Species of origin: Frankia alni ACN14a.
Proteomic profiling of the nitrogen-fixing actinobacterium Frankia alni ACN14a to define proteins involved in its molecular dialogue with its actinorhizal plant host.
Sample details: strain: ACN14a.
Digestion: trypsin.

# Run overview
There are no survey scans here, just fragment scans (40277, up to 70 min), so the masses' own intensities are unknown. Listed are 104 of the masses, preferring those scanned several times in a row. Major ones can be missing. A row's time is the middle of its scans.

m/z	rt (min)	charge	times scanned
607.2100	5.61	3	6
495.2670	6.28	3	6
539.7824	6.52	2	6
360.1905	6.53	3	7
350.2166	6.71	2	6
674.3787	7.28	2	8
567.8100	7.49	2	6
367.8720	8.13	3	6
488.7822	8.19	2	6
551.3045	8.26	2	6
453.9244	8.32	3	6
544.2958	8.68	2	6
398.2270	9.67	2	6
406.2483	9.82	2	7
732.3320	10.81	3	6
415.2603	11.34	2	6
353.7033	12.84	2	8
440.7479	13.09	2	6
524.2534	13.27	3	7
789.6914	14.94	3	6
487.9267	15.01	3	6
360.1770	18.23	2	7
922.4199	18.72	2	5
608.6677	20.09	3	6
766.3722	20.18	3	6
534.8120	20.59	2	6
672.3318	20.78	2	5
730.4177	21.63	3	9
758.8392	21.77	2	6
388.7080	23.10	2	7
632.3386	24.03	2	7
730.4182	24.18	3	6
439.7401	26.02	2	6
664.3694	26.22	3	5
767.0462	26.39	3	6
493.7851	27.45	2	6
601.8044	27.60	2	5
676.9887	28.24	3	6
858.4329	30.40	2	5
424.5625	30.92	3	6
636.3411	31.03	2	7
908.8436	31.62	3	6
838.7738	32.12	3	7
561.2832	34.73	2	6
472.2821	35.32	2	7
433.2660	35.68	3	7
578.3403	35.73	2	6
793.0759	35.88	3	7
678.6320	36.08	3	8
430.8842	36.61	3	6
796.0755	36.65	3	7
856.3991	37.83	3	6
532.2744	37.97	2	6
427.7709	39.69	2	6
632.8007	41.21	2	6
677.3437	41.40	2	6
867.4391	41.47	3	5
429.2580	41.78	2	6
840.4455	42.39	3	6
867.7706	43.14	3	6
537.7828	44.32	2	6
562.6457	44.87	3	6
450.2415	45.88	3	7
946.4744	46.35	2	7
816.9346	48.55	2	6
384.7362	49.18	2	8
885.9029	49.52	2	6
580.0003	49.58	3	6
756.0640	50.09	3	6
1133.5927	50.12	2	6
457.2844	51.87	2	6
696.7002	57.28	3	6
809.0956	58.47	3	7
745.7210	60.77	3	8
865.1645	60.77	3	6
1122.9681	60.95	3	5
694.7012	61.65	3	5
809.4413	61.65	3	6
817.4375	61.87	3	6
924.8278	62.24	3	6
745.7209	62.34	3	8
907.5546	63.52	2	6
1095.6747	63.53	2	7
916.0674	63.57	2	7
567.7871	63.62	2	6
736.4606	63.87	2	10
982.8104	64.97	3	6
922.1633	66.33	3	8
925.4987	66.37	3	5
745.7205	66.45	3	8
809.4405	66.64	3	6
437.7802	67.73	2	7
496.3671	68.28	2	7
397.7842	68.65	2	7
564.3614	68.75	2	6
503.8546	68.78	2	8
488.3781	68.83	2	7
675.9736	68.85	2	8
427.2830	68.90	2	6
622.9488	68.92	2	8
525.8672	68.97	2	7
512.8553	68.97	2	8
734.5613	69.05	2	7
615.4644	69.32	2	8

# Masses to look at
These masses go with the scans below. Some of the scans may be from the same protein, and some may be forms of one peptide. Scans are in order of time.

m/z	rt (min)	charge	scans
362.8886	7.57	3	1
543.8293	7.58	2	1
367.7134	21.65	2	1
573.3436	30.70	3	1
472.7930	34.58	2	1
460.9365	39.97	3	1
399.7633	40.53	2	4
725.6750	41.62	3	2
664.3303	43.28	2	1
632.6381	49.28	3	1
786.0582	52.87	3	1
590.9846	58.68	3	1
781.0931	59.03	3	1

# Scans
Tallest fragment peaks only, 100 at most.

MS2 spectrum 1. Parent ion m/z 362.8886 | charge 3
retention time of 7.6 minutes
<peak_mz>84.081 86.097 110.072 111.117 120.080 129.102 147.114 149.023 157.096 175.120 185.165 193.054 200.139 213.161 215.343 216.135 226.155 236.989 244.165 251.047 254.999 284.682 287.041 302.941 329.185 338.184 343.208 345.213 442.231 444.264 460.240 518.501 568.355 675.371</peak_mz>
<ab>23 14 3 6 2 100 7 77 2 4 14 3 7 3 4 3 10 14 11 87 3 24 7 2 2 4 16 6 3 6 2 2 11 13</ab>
Fragment annotation:
K-NH3 immonium 84.081
L/I immonium 86.097
y1-H2O 129.102
y1 147.114
b2 200.139
y2-H2O 226.155
y2 244.165
y6-H2O(2+) 329.185
y6(2+) 338.184
y3 345.213
y4-H2O 442.231
y8(2+) 444.264
y4 460.240
y6 675.371
Best candidate: AKLVSKDTPK (0.90)
Source protein: ATP-dependent zinc metalloprotease FtsH (ftsH, Q0RBH5)

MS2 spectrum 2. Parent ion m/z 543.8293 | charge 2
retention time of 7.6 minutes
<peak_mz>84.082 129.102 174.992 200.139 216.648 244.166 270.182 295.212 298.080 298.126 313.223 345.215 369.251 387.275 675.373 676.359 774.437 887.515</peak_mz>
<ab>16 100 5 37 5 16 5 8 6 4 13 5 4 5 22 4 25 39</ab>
Same neutral mass as scan 1, at another charge and at about the same time. Recurring here: that scan's b2, y2, y3 and y6.
Fragment annotation:
K-NH3 immonium 84.082
y1-H2O 129.102
b2 200.139
y2 244.166
b3-H2O 295.212
b3 313.223
y3 345.215
y6 675.373
y7 774.437
y8 887.515
Best candidate: AKLVSKDTPK (0.99)
Source protein: ATP-dependent zinc metalloprotease FtsH (ftsH, Q0RBH5)

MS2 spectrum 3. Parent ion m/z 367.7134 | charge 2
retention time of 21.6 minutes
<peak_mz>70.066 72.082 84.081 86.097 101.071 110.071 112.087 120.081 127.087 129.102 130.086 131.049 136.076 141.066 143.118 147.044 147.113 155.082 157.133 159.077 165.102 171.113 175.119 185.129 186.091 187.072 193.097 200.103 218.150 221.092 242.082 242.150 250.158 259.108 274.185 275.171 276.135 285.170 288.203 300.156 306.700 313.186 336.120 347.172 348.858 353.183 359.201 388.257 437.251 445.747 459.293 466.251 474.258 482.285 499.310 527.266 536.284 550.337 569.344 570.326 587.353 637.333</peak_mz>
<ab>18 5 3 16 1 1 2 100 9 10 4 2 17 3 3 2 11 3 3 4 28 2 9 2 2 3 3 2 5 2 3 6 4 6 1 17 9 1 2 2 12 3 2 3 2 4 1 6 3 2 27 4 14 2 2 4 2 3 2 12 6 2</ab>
Fragment annotation:
K-NH3 immonium 84.081
L/I immonium 86.097
Q immonium 101.071
F immonium 120.081
y1-H2O 129.102
y1-NH3 130.086
int(IG-CO) 143.118
y1 147.113
int(AI-CO) 157.133
int(IG) 171.113
int(AI) 185.129
int(QA) 200.103
y2 218.150
int(AIG) 242.150
b2-NH3 259.108
y3 275.171
b2 276.135
int(QAI) 313.186
b3 347.172
prec-NH3(2+) 359.201
y4 388.257
y5 459.293
y6-NH3 570.326
y6 587.353
Best candidate: FQAIGAK (0.99)
Source protein: ATP-dependent zinc metalloprotease FtsH (ftsH, Q0RBH5)

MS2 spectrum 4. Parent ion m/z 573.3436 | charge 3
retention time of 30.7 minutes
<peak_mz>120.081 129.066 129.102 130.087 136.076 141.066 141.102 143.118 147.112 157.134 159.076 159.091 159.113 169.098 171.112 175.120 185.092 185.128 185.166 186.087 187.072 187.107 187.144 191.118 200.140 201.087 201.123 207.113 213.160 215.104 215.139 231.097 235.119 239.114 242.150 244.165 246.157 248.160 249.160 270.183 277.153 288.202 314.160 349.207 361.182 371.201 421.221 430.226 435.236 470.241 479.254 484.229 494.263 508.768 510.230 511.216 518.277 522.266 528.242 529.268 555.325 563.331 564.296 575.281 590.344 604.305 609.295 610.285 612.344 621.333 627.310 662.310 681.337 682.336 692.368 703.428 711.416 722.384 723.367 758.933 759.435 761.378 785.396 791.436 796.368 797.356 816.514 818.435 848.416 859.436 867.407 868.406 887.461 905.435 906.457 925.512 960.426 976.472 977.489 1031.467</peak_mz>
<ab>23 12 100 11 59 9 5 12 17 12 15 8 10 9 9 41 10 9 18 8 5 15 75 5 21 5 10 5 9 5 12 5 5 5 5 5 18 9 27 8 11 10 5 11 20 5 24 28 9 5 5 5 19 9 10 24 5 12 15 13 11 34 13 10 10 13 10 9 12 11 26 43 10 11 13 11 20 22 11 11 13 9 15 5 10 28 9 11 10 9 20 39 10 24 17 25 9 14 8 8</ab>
Fragment annotation:
y1-H2O 129.102
y1-NH3 130.087
y1 147.112
b2 200.140
y2 248.160
y3 349.207
y5 590.344
y6 703.428
y13(2+) 758.933
y13(2+) M+1 759.435
y7 816.514
Best candidate: AKIEDSKQLIQITTK isolated at M+2 (0.60)
Source protein: ATP-dependent zinc metalloprotease FtsH (ftsH, Q0RBH5), if the peptide is right

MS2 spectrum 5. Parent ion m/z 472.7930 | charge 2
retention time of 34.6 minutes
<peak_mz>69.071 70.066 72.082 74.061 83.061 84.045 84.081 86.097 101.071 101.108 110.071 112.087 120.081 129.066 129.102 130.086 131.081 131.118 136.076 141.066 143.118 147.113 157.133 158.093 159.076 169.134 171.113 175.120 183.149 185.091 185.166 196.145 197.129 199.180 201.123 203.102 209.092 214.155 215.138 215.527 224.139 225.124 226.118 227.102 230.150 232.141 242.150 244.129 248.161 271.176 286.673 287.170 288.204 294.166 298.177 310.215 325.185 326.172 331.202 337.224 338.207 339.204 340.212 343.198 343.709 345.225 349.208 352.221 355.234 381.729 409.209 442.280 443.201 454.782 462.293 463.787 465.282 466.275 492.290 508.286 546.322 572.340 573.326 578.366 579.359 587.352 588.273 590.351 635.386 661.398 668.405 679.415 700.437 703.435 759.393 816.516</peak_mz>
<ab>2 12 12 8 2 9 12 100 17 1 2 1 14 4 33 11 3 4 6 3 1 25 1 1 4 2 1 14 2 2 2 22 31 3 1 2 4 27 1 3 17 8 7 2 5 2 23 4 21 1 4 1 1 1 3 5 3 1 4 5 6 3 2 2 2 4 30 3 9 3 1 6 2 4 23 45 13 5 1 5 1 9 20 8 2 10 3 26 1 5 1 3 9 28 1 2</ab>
Fragment annotation:
T immonium 74.061
Q-NH3 immonium 84.045
K-NH3 immonium 84.081
L/I immonium 86.097
a1 101.071
K immonium 101.108
y1-H2O 129.102
y1-NH3 130.086
y1 147.113
int(TT-H2O) 185.091
int(IT-H2O) 197.129
int(TT) 203.102
a2 214.155
int(IT) 215.138
b2-H2O 224.139
b2-NH3 225.124
y2-H2O 230.150
b2 242.150
y2 248.161
y5-H2O(2+) 286.673
int(QIT-H2O) 325.185
b3-H2O 337.224
b3-NH3 338.207
int(QIT) 343.198
y6-NH3(2+) 343.709
y3 349.208
y6(2+) 352.221
b3 355.234
y4 462.293
prec-H2O(2+) 463.787
b4-H2O 465.282
y5-H2O 572.340
y5-NH3 573.326
b5-H2O 578.366
y5 590.351
b6-H2O 679.415
y6 703.435
y7 816.516
Best candidate: QLIQITTK (0.99)
Source protein: ATP-dependent zinc metalloprotease FtsH (ftsH, Q0RBH5)

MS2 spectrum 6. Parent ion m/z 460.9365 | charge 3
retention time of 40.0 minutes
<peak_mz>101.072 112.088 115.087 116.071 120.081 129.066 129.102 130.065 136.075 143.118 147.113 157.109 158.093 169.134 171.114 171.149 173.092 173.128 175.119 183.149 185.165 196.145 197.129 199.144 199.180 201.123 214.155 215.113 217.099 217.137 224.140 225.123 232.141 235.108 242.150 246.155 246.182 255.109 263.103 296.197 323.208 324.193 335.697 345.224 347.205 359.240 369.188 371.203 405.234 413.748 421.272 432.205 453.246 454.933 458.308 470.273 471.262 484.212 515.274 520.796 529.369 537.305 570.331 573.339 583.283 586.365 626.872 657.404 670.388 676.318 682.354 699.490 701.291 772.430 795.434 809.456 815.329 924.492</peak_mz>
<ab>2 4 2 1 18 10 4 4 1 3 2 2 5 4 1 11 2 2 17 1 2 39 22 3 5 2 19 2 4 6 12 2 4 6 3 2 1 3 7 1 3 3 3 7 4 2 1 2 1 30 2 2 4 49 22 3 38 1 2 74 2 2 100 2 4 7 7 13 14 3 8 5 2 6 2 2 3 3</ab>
Fragment annotation:
a1 101.072
R-NH3 immonium 112.088
int(LG-CO) 143.118
y1-H2O 157.109
y1-NH3 158.093
int(LG) 171.114
int(VV-CO) 171.149
y1 175.119
int(VV) 199.144
a2 214.155
y2-NH3 215.113
b2-H2O 224.140
b2-NH3 225.123
y2 232.141
b2 242.150
b3-H2O 323.208
b3-NH3 324.193
y6(2+) 335.697
y3 345.224
b6-H2O(2+) 347.205
int(DRP) 369.188
int(VDR) 371.203
y7-NH3(2+) 405.234
y7(2+) 413.748
b8-H2O(2+) 453.246
prec-H2O(3+) 454.933
y4 458.308
int(VVDR) 470.273
y8(2+) 471.262
int(DRPD) 484.212
y9(2+) 520.796
b5-H2O 537.305
y10(2+) 570.331
y5 573.339
y11(2+) 626.872
y6 670.388
y7-NH3 809.456
y8-NH3 924.492
Best candidate: QIVVDRPDLLGR (0.99)
Source protein: ATP-dependent zinc metalloprotease FtsH (ftsH, Q0RBH5)

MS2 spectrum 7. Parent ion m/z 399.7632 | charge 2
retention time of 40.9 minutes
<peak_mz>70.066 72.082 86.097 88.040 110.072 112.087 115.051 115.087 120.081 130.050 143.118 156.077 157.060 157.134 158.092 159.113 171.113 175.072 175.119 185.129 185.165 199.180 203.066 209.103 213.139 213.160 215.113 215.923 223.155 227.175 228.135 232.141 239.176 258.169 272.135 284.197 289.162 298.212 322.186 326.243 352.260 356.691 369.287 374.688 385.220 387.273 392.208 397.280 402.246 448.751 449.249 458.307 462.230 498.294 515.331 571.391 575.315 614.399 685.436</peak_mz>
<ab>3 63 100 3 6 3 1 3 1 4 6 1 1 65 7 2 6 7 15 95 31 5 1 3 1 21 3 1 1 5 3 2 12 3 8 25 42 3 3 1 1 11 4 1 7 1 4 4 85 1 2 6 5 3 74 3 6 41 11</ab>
Fragment annotation:
V immonium 72.082
L/I immonium 86.097
R-NH3 immonium 112.087
int(GG) 115.051
int(AV-CO) 143.118
a2 157.134
y1-NH3 158.092
int(AV) 171.113
y1 175.119
b2 185.129
int(VL-CO) 185.165
int(LL-CO) 199.180
int(VL) 213.160
y2-NH3 215.113
int(LL) 227.175
int(LGG) 228.135
y2 232.141
y5(2+) 258.169
y3-NH3 272.135
b3 284.197
y3 289.162
int(VLL) 326.243
a4 369.287
y4-NH3 385.220
b4 397.280
y4 402.246
y5 515.331
y6 614.399
y7 685.436
Best candidate: LAVLLGGR (0.99)
Source protein: ATP-dependent zinc metalloprotease FtsH (ftsH, Q0RBH5)

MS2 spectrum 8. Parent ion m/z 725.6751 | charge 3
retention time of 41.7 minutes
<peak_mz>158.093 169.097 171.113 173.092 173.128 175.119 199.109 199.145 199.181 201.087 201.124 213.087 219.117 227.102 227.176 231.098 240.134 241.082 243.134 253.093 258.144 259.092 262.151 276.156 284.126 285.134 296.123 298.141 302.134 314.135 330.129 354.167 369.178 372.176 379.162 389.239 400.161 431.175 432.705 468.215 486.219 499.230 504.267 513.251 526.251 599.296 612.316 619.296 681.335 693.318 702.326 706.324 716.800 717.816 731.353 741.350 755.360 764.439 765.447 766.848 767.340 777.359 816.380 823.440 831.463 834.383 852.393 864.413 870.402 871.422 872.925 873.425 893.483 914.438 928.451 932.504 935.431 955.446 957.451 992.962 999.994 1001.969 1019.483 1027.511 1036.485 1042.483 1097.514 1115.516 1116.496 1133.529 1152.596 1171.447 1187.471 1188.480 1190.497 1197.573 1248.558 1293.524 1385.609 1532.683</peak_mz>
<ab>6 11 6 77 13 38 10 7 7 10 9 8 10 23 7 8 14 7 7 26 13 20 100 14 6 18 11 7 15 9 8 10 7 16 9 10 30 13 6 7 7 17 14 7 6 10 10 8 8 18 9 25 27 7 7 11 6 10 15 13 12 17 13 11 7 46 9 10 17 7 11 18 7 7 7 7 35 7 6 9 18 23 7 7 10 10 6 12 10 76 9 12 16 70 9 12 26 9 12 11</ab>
Fragment annotation:
b2 173.092
y2-H2O 258.144
y2 276.156
b3-H2O 284.126
int(DPT-H2O) 296.123
b3 302.134
int(DPT) 314.135
int(AEE) 330.129
int(EEL-H2O) 354.167
int(EEL) 372.176
y3 389.239
int(FHD) 400.161
b4 431.175
y9(2+) 468.215
int(VFHD) 499.230
y4 504.267
b5-H2O 526.251
y5 619.296
y13(2+) 693.318
y6 706.324
y14(2+) 766.848
y7 777.359
y15(2+) 816.380
y8 834.383
y16-NH3(2+) 864.413
y16(2+) 872.925
y16(2+) M+1 873.425
y17-H2O(2+) 928.451
y9 935.431
y18-H2O(2+) 992.962
y18(2+) 1001.969
y10 1036.485
b9 1042.483
y11-H2O 1115.516
y11-NH3 1116.496
y11 1133.529
y12 1248.558
y13 1385.609
y14 1532.683
Best candidate: TAEELVFHDPTTGASDDIEK (0.99)
Source protein: ATP-dependent zinc metalloprotease FtsH (ftsH, Q0RBH5)

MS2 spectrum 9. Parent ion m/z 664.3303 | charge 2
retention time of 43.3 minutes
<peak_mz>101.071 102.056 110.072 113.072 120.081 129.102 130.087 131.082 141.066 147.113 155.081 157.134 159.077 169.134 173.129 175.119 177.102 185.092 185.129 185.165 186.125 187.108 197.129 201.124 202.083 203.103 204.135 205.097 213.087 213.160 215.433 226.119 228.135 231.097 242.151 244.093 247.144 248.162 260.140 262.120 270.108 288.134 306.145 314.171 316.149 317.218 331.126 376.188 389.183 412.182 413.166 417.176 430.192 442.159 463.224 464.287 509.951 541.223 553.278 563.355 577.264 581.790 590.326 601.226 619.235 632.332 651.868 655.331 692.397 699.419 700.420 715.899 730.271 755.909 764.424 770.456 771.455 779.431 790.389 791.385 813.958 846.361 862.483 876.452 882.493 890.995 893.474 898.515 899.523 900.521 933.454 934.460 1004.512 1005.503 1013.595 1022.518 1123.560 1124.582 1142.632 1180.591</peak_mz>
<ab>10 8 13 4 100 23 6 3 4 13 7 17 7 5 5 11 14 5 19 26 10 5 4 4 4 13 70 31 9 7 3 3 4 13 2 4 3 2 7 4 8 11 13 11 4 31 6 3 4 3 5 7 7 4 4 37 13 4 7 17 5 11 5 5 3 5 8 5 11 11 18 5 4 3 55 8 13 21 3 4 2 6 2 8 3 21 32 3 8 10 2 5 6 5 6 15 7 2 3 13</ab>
Fragment annotation:
E immonium 102.056
F immonium 120.081
y1-H2O 129.102
y1-NH3 130.087
int(GT-CO) 131.082
int(GT-H2O) 141.066
y1 147.113
int(GT) 159.077
a2 177.102
y2-H2O 186.125
y2-NH3 187.108
int(NS) 202.083
int(TE-CO) 203.103
y2 204.135
b2 205.097
int(TE-H2O) 213.087
int(TE) 231.097
int(EN) 244.093
int(VF) 247.144
b3-H2O 288.134
b3 306.145
int(SEV) 316.149
y3 317.218
int(ENS) 331.126
int(EVF) 376.188
b4-H2O 417.176
int(NSEV) 430.192
y4 464.287
y10-H2O(2+) 553.278
y5 563.355
y11-H2O(2+) 581.790
b6-NH3 619.235
prec-H2O(2+) 655.331
y6 692.397
y7 779.431
b8-H2O 846.361
y8-NH3 876.452
y8 893.474
y9-H2O 1004.512
y9 1022.518
y10 1123.560
y11 1180.591
Best candidate: FGTENSEVFLGK (0.99)
Source protein: ATP-dependent zinc metalloprotease FtsH (ftsH, Q0RBH5)
Likely co-fragmented peptide: ALELQAPTVVQR (2+), giving y1 175.119, b2 185.129, b3 314.171, y6 699.419, y7 770.456, y8 898.515

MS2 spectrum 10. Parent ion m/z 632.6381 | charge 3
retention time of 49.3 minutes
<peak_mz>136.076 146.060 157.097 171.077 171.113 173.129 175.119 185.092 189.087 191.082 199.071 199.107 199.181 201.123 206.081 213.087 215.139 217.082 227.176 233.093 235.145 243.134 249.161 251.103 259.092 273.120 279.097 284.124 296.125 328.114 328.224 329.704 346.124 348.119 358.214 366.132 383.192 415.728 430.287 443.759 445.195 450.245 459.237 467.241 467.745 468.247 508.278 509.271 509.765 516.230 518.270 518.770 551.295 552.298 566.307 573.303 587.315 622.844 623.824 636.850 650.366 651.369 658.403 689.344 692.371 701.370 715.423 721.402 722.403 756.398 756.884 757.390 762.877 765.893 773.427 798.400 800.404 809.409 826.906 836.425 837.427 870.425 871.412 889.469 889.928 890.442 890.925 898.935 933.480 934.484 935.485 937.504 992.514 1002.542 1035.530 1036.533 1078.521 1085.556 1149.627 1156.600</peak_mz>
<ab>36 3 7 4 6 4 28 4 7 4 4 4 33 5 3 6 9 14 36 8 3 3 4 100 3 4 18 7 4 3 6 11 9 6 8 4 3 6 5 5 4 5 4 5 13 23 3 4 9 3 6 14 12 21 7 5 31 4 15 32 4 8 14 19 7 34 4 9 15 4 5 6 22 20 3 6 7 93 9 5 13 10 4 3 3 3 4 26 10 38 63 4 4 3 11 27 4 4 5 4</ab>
Fragment annotation:
Y immonium 136.076
int(VA) 171.113
y1 175.119
int(SE-CO) 189.087
int(SE-H2O) 199.071
int(EI-CO) 215.139
int(SE) 217.082
int(EI) 243.134
a2 251.103
int(EE) 259.092
b2 279.097
int(SEE-H2O) 328.114
y5(2+) 329.704
int(SEE) 346.124
b3-H2O 348.119
b3 366.132
y3 430.287
y7(2+) 443.759
int(SEEV) 445.195
y8(2+) 508.278
y10(2+) 587.315
y11(2+) 636.850
y5 658.403
y12-H2O(2+) 692.371
y12(2+) 701.370
y6-NH3 756.398
y13-H2O(2+) 756.884
y13-H2O(2+) M+1 757.390
y13(2+) 765.893
y6 773.427
y14-H2O(2+) 800.404
y14(2+) 809.409
y9-NH3 1085.556
y10-NH3 1156.600
Best candidate: DYSEEVASEIDVEVRR (0.99)
Source protein: ATP-dependent zinc metalloprotease FtsH (ftsH, Q0RBH5)

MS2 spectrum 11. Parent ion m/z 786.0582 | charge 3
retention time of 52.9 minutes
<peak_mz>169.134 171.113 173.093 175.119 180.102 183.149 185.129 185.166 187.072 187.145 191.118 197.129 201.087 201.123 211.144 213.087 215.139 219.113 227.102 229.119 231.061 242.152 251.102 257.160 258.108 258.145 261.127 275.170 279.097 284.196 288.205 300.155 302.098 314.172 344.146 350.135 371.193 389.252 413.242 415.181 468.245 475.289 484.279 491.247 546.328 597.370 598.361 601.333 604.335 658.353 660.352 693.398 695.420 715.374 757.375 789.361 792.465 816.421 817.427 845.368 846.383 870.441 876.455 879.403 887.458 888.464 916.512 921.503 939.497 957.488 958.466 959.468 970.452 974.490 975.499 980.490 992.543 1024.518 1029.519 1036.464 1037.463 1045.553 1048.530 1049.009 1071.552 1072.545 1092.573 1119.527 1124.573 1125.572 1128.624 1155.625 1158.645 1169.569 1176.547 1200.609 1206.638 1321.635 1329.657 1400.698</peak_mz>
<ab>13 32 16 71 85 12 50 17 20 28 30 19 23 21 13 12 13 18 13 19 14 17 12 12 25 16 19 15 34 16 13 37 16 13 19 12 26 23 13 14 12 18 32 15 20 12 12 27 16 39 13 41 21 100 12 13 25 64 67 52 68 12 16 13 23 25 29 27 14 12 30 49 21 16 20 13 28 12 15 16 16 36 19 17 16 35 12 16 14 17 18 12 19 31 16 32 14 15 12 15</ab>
Fragment annotation:
b2-CH4SO 197.129
y2-H2O 257.160
y2-NH3 258.145
b2 261.127
y2 275.170
y4 475.289
y5 546.328
y6 693.398
y7 792.465
y8 921.503
y9 992.543
y19(2+) 1048.530
y11 1206.638
Best candidate: LM[Oxidation]DTETLSKDDVAEVFATVQK (0.90)
Source protein: ATP-dependent zinc metalloprotease FtsH (ftsH, Q0RBH5)
Likely co-fragmented peptide: AVAEGALLGTYSFDR (2+), giving b2 171.113, y1 175.119, b3 242.152, b4 371.193, y8 958.466, y9 1071.552

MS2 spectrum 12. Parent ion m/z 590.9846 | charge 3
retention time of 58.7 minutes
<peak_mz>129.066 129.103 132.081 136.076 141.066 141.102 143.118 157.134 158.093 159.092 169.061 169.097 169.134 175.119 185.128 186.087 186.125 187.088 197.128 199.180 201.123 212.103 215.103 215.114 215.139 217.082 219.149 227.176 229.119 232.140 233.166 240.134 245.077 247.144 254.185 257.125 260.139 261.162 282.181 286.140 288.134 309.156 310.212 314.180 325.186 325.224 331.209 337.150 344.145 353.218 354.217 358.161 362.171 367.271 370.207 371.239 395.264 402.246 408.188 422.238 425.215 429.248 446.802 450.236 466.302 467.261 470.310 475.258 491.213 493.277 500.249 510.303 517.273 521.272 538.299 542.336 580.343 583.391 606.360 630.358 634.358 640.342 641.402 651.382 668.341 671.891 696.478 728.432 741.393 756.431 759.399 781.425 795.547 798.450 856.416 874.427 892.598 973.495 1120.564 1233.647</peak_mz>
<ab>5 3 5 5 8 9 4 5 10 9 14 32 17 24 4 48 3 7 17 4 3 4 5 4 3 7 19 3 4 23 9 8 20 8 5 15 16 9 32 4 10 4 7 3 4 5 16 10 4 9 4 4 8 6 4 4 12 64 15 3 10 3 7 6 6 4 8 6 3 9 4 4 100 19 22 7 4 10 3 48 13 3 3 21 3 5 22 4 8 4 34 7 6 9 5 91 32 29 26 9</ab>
Fragment annotation:
int(AP-CO) 141.102
int(AI-CO) 157.134
a2 158.093
b2-NH3 169.061
int(AP) 169.097
y1 175.119
int(AI) 185.128
b2 186.087
int(II-CO) 199.180
int(ID-CO) 201.123
int(VD) 215.103
y2-NH3 215.114
int(DE-CO) 217.082
int(FV-CO) 219.149
int(II) 227.176
int(ID) 229.119
y2 232.140
int(IF-CO) 233.166
int(APA) 240.134
int(DE) 245.077
int(FV) 247.144
b3 257.125
int(IF) 261.162
int(PAI) 282.181
int(DAV) 286.140
y3-NH3 314.180
y3 331.209
b4-NH3 337.150
int(VDE) 344.145
int(APAI) 353.218
int(DEI) 358.161
int(FVD) 362.171
int(PAII) 395.264
y4 402.246
b5-NH3 408.188
b5 425.215
int(IFVD) 475.258
int(FVDE) 491.213
y5-NH3 500.249
a6 510.303
y5 517.273
b6-NH3 521.272
b6 538.299
int(PAIIF) 542.336
y6 630.358
b7-NH3 634.358
int(PAIIFV) 641.402
b7 651.382
y7-H2O 741.393
y7 759.399
b8-NH3 781.425
b8 798.450
y8-H2O 856.416
y8 874.427
y9 973.495
y10 1120.564
y11 1233.647
Best candidate: ANAPAIIFVDEIDAVGR (0.99)
Source protein: ATP-dependent zinc metalloprotease FtsH (ftsH, Q0RBH5)

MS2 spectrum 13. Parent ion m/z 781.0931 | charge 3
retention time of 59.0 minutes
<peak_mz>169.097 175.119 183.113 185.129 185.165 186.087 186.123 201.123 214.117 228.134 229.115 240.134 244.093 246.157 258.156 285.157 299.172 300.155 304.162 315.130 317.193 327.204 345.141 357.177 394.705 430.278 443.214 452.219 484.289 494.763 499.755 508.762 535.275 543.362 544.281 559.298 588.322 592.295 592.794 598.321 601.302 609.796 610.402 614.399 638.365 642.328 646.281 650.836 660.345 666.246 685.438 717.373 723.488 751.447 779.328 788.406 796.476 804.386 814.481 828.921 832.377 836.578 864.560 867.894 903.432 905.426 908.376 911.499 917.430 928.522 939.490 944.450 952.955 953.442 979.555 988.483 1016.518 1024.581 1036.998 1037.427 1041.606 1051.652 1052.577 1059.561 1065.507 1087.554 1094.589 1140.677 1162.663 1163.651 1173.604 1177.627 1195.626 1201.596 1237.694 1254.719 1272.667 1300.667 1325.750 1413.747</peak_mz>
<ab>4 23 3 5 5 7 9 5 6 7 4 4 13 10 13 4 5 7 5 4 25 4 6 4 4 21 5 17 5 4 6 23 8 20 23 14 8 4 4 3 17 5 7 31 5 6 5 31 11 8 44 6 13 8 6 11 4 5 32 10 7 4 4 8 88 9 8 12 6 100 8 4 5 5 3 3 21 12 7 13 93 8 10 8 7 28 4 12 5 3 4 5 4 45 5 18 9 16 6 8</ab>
Fragment annotation:
y1 175.119
int(LA) 185.129
int(AN) 186.087
int(NV-CO) 186.123
int(NV) 214.117
int(LN) 228.134
int(NE) 244.093
y2 246.157
b2 258.156
int(ANV) 285.157
int(LAN) 299.172
int(ADL) 300.155
int(NEA) 315.130
y3 317.193
int(NVL) 327.204
int(TGAD) 345.141
int(LNE) 357.177
b8(2+) 394.705
y4 430.278
b9-H2O(2+) 443.214
b9(2+) 452.219
b10-H2O(2+) 499.755
b10(2+) 508.762
b11-H2O(2+) 535.275
y5 543.362
b11(2+) 544.281
b5 559.298
b12-H2O(2+) 592.295
b12-NH3(2+) 592.794
b12(2+) 601.302
y6 614.399
b13(2+) 650.836
b6 660.345
y7 685.438
b7 717.373
b8 788.406
y8-H2O 796.476
y8 814.481
b16(2+) 828.921
b9 903.432
y9-NH3 911.499
y9 928.522
b10 1016.518
y10-NH3 1024.581
y10 1041.606
a11 1059.561
b11 1087.554
y11 1140.677
a12 1173.604
b12 1201.596
y12-NH3 1237.694
y12 1254.719
a13 1272.667
b13 1300.667
y13 1325.750
b14 1413.747
Best candidate: RTPGFTGADLANVLNEAALLAAR (0.99)
Source protein: ATP-dependent zinc metalloprotease FtsH (ftsH, Q0RBH5)

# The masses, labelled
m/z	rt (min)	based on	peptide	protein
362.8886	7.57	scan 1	AKLVSKDTPK	ftsH
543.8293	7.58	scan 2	AKLVSKDTPK	ftsH
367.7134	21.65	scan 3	FQAIGAK	ftsH
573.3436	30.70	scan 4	AKIEDSKQLIQITTK isolated at M+2 (uncertain)	ftsH, if the peptide is right
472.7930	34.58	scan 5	QLIQITTK	ftsH
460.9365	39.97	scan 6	QIVVDRPDLLGR	ftsH
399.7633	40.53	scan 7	LAVLLGGR	ftsH
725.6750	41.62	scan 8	TAEELVFHDPTTGASDDIEK	ftsH
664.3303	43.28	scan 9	FGTENSEVFLGK	ftsH
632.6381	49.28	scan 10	DYSEEVASEIDVEVRR	ftsH
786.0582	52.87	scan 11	LM[Oxidation]DTETLSKDDVAEVFATVQK	ftsH
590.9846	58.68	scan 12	ANAPAIIFVDEIDAVGR	ftsH
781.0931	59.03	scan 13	RTPGFTGADLANVLNEAALLAAR	ftsH

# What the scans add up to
- Scans 1, 2, 3, 5, 6, 7, 8, 9, 10, 11, 12 and 13: 11 peptides of ATP-dependent zinc metalloprotease FtsH (ftsH, Q0RBH5). These scans cover residues 61-68, 145-154, 183-189, 248-264, 322-333, 358-380, 472-499, 522-533, 540-555 and 582-602 of its 739 residues. Scan 4 may belong here too.